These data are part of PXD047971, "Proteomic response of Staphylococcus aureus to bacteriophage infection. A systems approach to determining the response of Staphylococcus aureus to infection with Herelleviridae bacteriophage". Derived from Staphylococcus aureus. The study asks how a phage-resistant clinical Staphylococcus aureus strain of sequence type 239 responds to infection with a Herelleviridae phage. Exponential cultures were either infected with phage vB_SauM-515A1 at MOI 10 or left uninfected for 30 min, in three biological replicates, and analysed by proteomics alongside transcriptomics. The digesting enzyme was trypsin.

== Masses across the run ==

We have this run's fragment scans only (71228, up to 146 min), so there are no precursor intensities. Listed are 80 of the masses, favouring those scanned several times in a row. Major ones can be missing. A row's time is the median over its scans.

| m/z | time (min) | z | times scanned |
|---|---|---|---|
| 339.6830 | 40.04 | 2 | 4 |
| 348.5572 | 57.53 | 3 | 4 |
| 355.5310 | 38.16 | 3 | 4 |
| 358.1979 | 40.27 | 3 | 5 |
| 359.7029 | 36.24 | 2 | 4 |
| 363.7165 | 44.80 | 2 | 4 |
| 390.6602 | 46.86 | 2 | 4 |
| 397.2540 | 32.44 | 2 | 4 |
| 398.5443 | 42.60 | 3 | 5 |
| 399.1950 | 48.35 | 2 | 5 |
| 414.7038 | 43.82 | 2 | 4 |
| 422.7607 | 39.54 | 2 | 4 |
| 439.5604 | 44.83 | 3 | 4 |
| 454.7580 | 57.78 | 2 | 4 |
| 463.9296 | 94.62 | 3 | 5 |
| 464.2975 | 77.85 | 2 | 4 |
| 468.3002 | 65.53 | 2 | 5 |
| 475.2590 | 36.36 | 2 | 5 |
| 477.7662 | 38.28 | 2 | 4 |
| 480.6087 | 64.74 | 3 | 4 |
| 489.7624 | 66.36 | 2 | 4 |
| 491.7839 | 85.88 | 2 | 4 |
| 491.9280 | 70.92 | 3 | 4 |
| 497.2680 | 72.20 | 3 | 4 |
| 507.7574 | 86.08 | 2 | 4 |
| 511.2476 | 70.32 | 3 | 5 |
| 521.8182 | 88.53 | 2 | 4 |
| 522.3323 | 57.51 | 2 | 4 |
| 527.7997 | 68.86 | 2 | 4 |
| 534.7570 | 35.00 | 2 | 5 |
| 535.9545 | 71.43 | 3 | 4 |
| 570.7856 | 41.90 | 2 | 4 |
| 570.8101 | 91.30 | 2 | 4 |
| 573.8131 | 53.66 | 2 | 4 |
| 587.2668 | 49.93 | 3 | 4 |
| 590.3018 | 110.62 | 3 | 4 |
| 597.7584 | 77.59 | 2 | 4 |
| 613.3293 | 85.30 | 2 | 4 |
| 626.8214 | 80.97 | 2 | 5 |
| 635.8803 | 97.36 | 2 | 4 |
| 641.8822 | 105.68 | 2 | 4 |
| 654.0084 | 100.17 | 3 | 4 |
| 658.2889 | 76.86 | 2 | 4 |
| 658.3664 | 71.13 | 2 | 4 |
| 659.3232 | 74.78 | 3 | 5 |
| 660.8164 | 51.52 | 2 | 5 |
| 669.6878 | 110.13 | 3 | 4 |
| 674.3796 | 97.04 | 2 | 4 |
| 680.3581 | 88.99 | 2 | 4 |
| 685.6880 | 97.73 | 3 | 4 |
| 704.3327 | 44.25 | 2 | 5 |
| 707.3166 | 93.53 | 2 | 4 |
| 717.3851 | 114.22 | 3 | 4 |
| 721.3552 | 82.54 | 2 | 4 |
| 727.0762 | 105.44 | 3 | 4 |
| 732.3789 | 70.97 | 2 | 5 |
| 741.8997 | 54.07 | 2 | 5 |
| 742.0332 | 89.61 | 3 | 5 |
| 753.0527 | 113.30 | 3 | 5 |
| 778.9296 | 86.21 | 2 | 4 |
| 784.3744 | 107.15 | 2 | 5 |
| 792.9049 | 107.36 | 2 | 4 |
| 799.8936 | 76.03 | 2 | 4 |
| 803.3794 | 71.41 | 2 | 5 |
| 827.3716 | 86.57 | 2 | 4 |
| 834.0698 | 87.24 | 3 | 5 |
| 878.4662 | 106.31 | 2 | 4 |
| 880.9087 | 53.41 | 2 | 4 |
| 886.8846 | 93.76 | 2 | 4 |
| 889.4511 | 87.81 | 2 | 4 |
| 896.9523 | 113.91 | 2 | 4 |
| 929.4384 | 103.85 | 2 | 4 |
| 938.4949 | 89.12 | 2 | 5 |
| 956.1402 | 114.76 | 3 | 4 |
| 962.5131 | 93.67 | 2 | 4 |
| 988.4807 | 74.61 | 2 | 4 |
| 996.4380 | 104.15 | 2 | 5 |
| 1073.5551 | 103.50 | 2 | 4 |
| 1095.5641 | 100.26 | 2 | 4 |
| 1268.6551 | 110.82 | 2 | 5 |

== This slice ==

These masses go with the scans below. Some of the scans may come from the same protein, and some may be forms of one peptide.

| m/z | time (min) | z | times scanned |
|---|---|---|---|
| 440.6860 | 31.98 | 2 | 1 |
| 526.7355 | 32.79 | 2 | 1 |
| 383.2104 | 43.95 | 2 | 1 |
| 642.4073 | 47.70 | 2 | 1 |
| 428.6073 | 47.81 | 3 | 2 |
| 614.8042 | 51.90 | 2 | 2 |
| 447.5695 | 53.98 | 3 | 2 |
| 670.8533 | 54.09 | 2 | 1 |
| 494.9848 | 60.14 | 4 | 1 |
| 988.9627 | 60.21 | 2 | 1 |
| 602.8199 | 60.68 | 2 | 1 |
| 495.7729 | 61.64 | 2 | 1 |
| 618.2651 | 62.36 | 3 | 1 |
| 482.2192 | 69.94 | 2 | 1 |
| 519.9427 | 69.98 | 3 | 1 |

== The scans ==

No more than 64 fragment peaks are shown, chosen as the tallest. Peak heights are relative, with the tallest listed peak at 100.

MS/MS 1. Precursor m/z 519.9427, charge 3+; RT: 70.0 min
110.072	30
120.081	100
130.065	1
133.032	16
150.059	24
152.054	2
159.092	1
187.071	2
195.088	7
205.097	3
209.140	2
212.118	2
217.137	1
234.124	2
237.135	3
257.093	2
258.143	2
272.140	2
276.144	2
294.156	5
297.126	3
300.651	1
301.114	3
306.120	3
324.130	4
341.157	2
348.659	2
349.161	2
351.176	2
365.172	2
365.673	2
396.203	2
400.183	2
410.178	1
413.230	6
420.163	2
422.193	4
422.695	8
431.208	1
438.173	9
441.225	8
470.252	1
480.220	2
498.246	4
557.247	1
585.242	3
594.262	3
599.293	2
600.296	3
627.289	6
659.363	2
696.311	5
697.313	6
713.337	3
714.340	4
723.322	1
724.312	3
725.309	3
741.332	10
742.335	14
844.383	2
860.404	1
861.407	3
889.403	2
Annotation: no ion series assigned
Rank 1: no confident match

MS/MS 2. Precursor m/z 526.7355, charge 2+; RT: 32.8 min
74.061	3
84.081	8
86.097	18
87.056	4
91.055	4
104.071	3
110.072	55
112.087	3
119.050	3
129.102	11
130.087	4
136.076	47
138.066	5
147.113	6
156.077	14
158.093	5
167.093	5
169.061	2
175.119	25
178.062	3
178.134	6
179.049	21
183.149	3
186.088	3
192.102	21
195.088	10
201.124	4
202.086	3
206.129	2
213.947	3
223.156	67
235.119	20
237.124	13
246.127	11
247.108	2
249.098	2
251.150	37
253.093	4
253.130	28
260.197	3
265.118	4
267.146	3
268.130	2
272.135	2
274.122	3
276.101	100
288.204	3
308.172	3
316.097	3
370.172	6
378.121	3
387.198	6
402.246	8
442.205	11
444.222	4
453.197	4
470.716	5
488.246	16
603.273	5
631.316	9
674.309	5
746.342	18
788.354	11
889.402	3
Annotation:
175.119  y1
387.198  y3
488.246  y4
603.273  y5
674.309  y6
788.354  y7
889.402  y8
265.118  b2
158.093  y1-NH3
272.135  y2-H2O
370.172  y3-NH3
247.108  b2-H2O
237.124  a2
74.061  immonium T
87.056  immonium N
112.087  immonium R-NH3
136.076  immonium Y
Rank 1: YTNAN(deam)TPDR - 99%
Protein: Chymotrypsinogen A (P00766, Bos taurus), a common contaminant

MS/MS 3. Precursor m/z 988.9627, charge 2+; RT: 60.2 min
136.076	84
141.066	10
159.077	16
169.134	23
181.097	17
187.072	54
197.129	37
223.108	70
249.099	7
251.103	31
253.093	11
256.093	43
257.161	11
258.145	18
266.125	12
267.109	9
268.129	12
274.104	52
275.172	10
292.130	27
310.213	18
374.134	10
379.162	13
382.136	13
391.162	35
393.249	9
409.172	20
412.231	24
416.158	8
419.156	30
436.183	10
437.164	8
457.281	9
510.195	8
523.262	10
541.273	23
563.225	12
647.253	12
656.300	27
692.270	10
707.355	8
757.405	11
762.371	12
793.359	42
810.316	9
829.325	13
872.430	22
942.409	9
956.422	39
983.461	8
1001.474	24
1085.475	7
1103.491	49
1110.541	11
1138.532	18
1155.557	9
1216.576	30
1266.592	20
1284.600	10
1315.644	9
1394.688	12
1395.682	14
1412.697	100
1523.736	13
Annotation:
275.172  y2
412.231  y3
541.273  y4
656.300  y5
793.359  y6
956.422  y7
1103.491  y8
1216.576  y9
1315.644  y10
1412.697  y11
187.072  b2
274.104  b3
437.164  b4
257.161  y2-H2O
258.145  y2-NH3
523.262  y4-H2O
1085.475  y8-H2O
1394.688  y11-H2O
1395.682  y11-NH3
1523.736  y12-NH3
762.371  y12-NH3^2
256.093  b3-H2O
419.156  b4-H2O
159.077  a2
409.172  a4
169.134  int. PV-CO
197.129  int. PV
223.108  int. SY-CO
249.099  int. EH-H2O
251.103  int. SY
253.093  int. HD
266.125  int. HQ
267.109  int. EH
292.130  int. YQ
310.213  int. PVI
379.162  int. SYQ
382.136  int. HDE
416.158  int. YHD
457.281  int. PVIF
510.195  int. DEHQ
563.225  int. FYHD
757.405  int. PVIFYH
136.076  immonium Y
Rank 1: GESYQPVIFYHDEHQK - 99%
Protein: Peptide methionine sulfoxide reductase MsrA 2 (msrA2, P65445)

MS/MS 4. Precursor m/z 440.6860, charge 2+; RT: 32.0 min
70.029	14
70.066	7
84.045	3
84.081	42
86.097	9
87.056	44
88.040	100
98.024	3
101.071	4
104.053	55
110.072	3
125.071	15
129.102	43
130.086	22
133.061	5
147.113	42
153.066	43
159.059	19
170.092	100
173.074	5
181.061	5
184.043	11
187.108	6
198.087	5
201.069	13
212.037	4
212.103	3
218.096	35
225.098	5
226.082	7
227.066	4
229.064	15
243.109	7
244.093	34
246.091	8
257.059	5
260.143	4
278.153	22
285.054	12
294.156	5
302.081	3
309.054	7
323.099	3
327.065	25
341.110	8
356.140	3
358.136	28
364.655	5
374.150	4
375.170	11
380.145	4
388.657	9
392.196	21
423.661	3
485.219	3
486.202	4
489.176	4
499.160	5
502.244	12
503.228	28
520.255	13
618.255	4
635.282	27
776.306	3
Annotation:
147.113  y1
278.153  y2
392.196  y3
520.255  y4
635.282  y5
246.091  b2
489.176  b4
129.102  y1-H2O
130.086  y1-NH3
260.143  y2-H2O
375.170  y3-NH3
502.244  y4-H2O
503.228  y4-NH3
618.255  y5-NH3
229.064  b2-NH3
87.056  a1
218.096  a2
358.136  int. DQN
374.150  int. QNM
84.045  immonium Q-NH3
84.081  immonium K-NH3
88.040  immonium D
101.071  immonium Q
104.053  immonium M
Rank 1: NMDQNMK - 99%
Protein: UPF0154 protein SAV1343 (SAV1343, P67290)

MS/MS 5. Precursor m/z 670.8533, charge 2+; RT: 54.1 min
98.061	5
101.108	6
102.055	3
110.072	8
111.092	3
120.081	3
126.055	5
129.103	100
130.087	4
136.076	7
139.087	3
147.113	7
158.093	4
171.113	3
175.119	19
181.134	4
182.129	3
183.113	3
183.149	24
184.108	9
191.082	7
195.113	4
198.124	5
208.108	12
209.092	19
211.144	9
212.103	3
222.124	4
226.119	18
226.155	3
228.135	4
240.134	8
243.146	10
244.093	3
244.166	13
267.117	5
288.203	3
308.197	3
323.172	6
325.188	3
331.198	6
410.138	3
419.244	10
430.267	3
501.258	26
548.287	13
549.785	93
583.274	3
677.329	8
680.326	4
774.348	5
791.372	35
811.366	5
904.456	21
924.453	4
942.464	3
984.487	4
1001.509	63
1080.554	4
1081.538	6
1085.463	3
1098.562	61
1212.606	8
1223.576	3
Annotation:
175.119  y1
288.203  y2
419.244  y3
548.287  y4
677.329  y5
791.372  y6
904.456  y7
1001.509  y8
501.258  y8^2
1098.562  y9
549.785  y9^2
1212.606  y10
243.146  b2
158.093  y1-NH3
774.348  y6-NH3
984.487  y8-NH3
1080.554  y9-H2O
1081.538  y9-NH3
226.119  b2-NH3
323.172  b3-NH3
101.108  a1
183.149  int. PI-CO
184.108  int. NP-CO
195.113  int. PP
211.144  int. PI
212.103  int. NP
228.135  int. IN
244.093  int. NE
308.197  int. PPI
325.188  int. PIN
583.274  int. PINEE
680.326  int. PPINEE
102.055  immonium E
Rank 1: KNPPINEEMLR - 99%
Protein: UPF0154 protein SAV1343 (SAV1343, P67290)

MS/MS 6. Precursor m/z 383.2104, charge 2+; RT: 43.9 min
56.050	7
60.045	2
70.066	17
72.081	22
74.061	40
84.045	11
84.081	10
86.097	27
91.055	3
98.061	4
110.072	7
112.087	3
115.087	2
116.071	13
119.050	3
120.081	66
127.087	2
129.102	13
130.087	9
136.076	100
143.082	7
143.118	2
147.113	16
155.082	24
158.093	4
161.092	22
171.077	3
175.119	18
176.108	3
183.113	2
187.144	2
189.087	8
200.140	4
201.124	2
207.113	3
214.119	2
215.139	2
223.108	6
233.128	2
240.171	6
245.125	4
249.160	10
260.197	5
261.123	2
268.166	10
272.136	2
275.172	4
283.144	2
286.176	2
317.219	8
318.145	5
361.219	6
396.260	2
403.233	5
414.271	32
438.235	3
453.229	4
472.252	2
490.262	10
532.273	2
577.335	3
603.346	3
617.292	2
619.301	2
Annotation:
147.113  y1
260.197  y2
317.219  y3
414.271  y4
577.335  y5
189.087  b2
129.102  y1-H2O
130.087  y1-NH3
396.260  y4-H2O
171.077  b2-H2O
74.061  a1
161.092  a2
127.087  int. PG-CO
155.082  int. PG
233.128  int. YP-CO
261.123  int. YP
268.166  int. PGI
318.145  int. YPG
60.045  immonium S
70.066  immonium P
84.081  immonium K-NH3
86.097  immonium L/I
136.076  immonium Y
Rank 1: TSYPGIK - 98%
Protein: Peptide methionine sulfoxide reductase MsrA 2 (msrA2, P65445)

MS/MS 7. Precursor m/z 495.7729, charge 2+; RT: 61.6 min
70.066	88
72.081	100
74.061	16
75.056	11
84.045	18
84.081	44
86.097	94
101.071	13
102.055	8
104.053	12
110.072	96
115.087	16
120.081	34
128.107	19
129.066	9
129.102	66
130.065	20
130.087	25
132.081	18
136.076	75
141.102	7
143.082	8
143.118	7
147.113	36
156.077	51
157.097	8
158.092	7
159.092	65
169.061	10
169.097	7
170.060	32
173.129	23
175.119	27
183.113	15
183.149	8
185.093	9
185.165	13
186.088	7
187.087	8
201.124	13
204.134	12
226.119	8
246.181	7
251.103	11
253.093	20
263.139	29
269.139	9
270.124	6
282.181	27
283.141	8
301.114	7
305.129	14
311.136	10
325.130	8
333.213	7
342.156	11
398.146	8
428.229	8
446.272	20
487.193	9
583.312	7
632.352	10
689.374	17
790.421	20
Annotation:
175.119  y1
446.272  y4
632.352  y5
689.374  y6
790.421  y7
201.124  b2
158.092  y1-NH3
183.113  b2-H2O
173.129  a2
72.081  immonium V
74.061  immonium T
86.097  immonium L/I
159.092  immonium W
Rank 1: VTTGWGLTR - 90%
Protein: Chymotrypsinogen A (P00766, Bos taurus), a common contaminant

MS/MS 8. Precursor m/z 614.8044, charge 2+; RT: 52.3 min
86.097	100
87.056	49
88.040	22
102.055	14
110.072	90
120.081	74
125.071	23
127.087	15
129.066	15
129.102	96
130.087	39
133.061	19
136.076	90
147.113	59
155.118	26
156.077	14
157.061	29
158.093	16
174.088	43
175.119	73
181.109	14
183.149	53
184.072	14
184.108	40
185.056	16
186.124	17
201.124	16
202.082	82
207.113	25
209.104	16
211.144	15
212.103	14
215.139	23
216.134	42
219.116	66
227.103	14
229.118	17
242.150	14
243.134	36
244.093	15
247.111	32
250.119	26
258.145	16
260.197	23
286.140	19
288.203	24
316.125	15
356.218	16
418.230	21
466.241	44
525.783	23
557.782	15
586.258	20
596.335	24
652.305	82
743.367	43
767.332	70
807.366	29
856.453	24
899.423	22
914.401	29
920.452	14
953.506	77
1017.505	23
Annotation:
175.119  y1
288.203  y2
807.366  y6
920.452  y7
1017.505  y8
557.782  y9^2
212.103  b2
158.093  y1-NH3
743.367  y6-CH4SO
856.453  y7-CH4SO
953.506  y8-CH4SO
525.783  y9-CH4SO^2
87.056  a1
184.108  a2
86.097  immonium L/I
102.055  immonium E
Rank 1: NPPINEEM(ox)LR - 99%
Protein: UPF0154 protein SAV1343 (SAV1343, P67290)

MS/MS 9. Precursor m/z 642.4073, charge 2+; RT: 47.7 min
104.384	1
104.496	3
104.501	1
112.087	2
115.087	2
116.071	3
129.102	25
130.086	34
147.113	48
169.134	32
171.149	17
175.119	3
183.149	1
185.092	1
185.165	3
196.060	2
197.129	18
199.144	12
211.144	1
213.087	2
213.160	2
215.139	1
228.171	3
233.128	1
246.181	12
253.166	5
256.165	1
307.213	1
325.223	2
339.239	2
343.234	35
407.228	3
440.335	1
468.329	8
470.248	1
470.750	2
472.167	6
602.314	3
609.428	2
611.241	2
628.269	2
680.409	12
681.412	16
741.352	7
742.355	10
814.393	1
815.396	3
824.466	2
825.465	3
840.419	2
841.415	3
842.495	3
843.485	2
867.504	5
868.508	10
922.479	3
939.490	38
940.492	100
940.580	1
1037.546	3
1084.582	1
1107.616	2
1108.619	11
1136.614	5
Annotation:
147.113  y1
407.228  y3
325.223  b3
129.102  y1-H2O
130.086  y1-NH3
307.213  b3-H2O
Rank 1: KPVITPIKPYK - 85%; or something unlisted - 15%
Protein: Peptide methionine sulfoxide reductase MsrA 2 (msrA2, P65445)

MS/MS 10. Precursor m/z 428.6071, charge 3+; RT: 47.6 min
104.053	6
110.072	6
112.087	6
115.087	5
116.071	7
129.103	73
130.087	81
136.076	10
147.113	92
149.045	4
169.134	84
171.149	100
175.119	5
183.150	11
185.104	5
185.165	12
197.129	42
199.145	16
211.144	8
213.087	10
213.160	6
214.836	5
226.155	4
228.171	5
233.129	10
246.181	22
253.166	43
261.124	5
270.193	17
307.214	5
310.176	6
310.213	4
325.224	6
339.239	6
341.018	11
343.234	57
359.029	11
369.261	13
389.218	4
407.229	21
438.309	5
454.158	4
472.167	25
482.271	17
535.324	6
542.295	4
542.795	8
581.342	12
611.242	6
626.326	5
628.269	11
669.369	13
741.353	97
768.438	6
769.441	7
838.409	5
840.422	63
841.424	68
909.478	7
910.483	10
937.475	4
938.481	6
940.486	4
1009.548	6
Same neutral mass as scan 9, in a different charge state and at about the same time. Recurring here: that scan's b3, y1 and y3.
Annotation:
147.113  y1
310.176  y2
407.229  y3
535.324  y4
226.155  b2
325.224  b3
438.309  b4
129.103  y1-H2O
130.087  y1-NH3
389.218  y3-H2O
307.214  b3-H2O
211.144  b4-NH3^2
136.076  immonium Y
Rank 1: KPVITPIKPYK - 99%
Protein: Peptide methionine sulfoxide reductase MsrA 2 (msrA2, P65445)

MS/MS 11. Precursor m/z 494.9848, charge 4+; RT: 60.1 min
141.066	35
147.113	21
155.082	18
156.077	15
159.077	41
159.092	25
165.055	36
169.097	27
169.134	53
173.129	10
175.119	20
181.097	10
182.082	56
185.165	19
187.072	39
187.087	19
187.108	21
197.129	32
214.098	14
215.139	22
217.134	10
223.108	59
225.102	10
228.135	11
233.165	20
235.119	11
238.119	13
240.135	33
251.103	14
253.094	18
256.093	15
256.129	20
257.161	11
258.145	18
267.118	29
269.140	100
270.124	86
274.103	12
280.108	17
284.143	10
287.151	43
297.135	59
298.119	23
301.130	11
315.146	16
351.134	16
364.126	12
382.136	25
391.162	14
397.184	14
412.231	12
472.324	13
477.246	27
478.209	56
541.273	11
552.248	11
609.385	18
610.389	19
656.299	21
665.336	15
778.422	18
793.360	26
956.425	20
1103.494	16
The same neutral mass as scan 3, at another charge and at about the same time. Recurring here: that scan's b2, b3, y3, y4, y5, y6, y7 and y8.
Annotation:
147.113  y1
412.231  y3
541.273  y4
181.097  y4^3
656.299  y5
793.360  y6
397.184  y6^2
956.425  y7
1103.494  y8
552.248  y8^2
187.072  b2
274.103  b3
257.161  y2-H2O
258.145  y2-NH3
256.093  b3-H2O
159.077  a2
Rank 1: GESYQPVIFYHDEHQK - 99%
Protein: Peptide methionine sulfoxide reductase MsrA 2 (msrA2, P65445)

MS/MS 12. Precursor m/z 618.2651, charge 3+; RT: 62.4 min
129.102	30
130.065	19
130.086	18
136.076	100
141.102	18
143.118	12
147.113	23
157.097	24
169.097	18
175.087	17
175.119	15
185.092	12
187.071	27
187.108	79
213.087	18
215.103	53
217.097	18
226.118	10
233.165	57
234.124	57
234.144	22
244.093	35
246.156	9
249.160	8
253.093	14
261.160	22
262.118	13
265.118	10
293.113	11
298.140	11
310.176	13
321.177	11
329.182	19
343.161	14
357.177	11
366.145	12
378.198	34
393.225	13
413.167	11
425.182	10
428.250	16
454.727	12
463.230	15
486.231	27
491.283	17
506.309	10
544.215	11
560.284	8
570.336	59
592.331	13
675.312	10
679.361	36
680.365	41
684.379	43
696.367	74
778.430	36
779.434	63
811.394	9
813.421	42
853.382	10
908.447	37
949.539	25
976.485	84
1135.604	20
Annotation:
147.113  y1
310.176  y2
853.382  y6
262.118  b2
425.182  b3
129.102  y1-H2O
130.086  y1-NH3
234.124  a2
136.076  immonium Y
Rank 1: NFYPAEDYHQDYYK - 90%
Protein: Peptide methionine sulfoxide reductase MsrA 2 (msrA2, P65445)
Probable second peptide in the scan: VGEGIVSTIGSSK (2+, m/z 617.34): b2 157.097, y2 234.144, y3 321.177, b4 343.161, y4 378.198, y5 491.283, y6 592.331, y7 679.361, y8 778.430

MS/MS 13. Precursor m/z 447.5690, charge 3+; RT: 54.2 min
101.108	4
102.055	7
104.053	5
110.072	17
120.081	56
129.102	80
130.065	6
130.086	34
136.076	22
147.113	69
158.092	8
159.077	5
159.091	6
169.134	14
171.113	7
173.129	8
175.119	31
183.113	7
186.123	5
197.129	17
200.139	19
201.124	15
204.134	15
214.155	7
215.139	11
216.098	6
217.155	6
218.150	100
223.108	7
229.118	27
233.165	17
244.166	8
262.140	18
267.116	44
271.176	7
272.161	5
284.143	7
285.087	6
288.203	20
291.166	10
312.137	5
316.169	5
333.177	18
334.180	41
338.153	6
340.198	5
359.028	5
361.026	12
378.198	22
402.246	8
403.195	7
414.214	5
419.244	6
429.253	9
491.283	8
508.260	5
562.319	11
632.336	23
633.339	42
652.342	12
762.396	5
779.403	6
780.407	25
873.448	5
Same neutral mass as scan 5, in a different charge state and at about the same time. Shared peaks include scan 5's y1, y2 and y3.
Annotation:
175.119  y1
288.203  y2
419.244  y3
340.198  b3
158.092  y1-NH3
271.176  y2-NH3
101.108  a1
102.055  immonium E
104.053  immonium M
Rank 1: KNPPINEEMLR - 90%
Protein: UPF0154 protein SAV1343 (SAV1343, P67290)

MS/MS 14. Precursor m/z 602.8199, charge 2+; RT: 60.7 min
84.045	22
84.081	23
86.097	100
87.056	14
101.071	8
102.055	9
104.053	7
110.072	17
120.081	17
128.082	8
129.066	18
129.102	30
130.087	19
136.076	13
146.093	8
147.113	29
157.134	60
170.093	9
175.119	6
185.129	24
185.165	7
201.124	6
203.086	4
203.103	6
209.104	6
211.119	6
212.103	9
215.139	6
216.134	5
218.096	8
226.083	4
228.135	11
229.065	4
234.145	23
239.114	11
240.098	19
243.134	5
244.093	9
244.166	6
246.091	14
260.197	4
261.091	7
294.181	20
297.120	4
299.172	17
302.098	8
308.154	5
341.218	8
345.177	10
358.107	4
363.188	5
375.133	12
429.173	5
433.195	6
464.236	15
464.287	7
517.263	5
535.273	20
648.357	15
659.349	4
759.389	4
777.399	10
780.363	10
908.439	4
Annotation:
147.113  y1
294.181  y2
464.287  y4
129.102  y1-H2O
130.087  y1-NH3
239.114  b2-H2O
240.098  b2-NH3
780.363  b7-H2O
101.071  a1
299.172  int. QGI
429.173  int. NEQG
84.045  immonium E-H2O
84.081  immonium K-NH3
86.097  immonium L/I
87.056  immonium N
102.055  immonium E
120.081  immonium F
Rank 1: QQLNEQGIFK - 90%
Protein: Peptide methionine sulfoxide reductase MsrA 2 (msrA2, P65445)

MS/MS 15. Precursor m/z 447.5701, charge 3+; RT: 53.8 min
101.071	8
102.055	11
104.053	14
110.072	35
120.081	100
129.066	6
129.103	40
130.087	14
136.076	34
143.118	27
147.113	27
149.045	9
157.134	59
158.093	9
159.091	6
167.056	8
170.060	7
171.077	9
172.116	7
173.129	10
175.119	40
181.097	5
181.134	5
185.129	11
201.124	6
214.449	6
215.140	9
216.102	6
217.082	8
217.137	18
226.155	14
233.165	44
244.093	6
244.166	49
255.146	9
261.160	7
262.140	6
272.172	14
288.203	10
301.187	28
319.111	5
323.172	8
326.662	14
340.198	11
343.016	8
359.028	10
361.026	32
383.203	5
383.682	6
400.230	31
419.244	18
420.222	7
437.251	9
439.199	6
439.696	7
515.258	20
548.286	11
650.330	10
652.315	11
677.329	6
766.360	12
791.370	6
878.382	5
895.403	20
The same precursor as scan 13 and at about the same time. Recurring here: scan 13's b3, y1, y2 and y3.
Annotation:
175.119  y1
288.203  y2
419.244  y3
548.286  y4
677.329  y5
791.370  y6
340.198  b3
437.251  b4
158.093  y1-NH3
323.172  b3-NH3
420.222  b4-NH3
102.055  immonium E
104.053  immonium M
Rank 1: KNPPINEEMLR - 90%
Protein: UPF0154 protein SAV1343 (SAV1343, P67290)

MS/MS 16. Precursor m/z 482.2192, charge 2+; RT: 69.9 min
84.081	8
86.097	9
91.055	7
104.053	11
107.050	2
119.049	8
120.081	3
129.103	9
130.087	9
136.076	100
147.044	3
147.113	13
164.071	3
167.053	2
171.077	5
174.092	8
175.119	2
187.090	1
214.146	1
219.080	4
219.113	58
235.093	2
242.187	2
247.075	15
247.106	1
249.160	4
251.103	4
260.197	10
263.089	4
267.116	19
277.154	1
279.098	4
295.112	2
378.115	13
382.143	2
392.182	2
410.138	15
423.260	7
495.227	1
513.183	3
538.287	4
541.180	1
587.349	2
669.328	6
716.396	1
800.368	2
Annotation:
147.113  y1
260.197  y2
423.260  y3
538.287  y4
669.328  y5
800.368  y6
295.112  b2
541.180  b4
129.103  y1-H2O
130.087  y1-NH3
242.187  y2-H2O
267.116  a2
513.183  a4
219.080  int. MD-CO
235.093  int. MM-CO
247.075  int. MD
249.160  int. YL-CO
251.103  int. DY-CO
263.089  int. MM
277.154  int. YL
279.098  int. DY
378.115  int. MMD
392.182  int. DYL
410.138  int. MDY
84.081  immonium K-NH3
86.097  immonium L/I
104.053  immonium M
136.076  immonium Y
Rank 1: YMMDYLK - 99%
Protein: UPF0154 protein SAV1343 (SAV1343, P67290)

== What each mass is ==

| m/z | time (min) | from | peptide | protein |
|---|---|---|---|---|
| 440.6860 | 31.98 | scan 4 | NMDQNMK | SAV1343 |
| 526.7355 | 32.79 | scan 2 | YTNAN(deam)TPDR | Chymotrypsinogen A (P00766) of Bos taurus, a contaminant |
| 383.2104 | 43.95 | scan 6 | TSYPGIK | msrA2 |
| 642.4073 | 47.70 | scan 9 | KPVITPIKPYK | msrA2 |
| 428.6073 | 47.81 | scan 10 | KPVITPIKPYK | msrA2 |
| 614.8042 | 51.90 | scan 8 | NPPINEEM(ox)LR | SAV1343 |
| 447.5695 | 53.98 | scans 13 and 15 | KNPPINEEMLR | SAV1343 |
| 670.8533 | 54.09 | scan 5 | KNPPINEEMLR | SAV1343 |
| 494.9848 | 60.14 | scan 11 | GESYQPVIFYHDEHQK | msrA2 |
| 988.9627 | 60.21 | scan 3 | GESYQPVIFYHDEHQK | msrA2 |
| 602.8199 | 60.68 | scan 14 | QQLNEQGIFK | msrA2 |
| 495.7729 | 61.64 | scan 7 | VTTGWGLTR | Chymotrypsinogen A (P00766) of Bos taurus, a contaminant |
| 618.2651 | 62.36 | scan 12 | NFYPAEDYHQDYYK | msrA2 |
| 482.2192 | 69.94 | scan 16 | YMMDYLK | SAV1343 |
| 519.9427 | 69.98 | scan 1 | unknown | - |

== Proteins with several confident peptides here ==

- Scans 2 and 7: 2 peptides of Chymotrypsinogen A (P00766, Bos taurus), a common contaminant. These scans cover residues 137-154 of its 245 residues.
- Scans 3, 6, 9, 10, 11, 12 and 14: 5 peptides of Peptide methionine sulfoxide reductase MsrA 2 (msrA2, P65445). These scans cover residues 21-27, 92-107 and 115-149 of its 177 residues.
- Scans 4, 5, 8, 13, 15 and 16: 4 peptides of UPF0154 protein SAV1343 (SAV1343, P67290). These scans cover residues 28-45 and 70-76 of its 80 residues.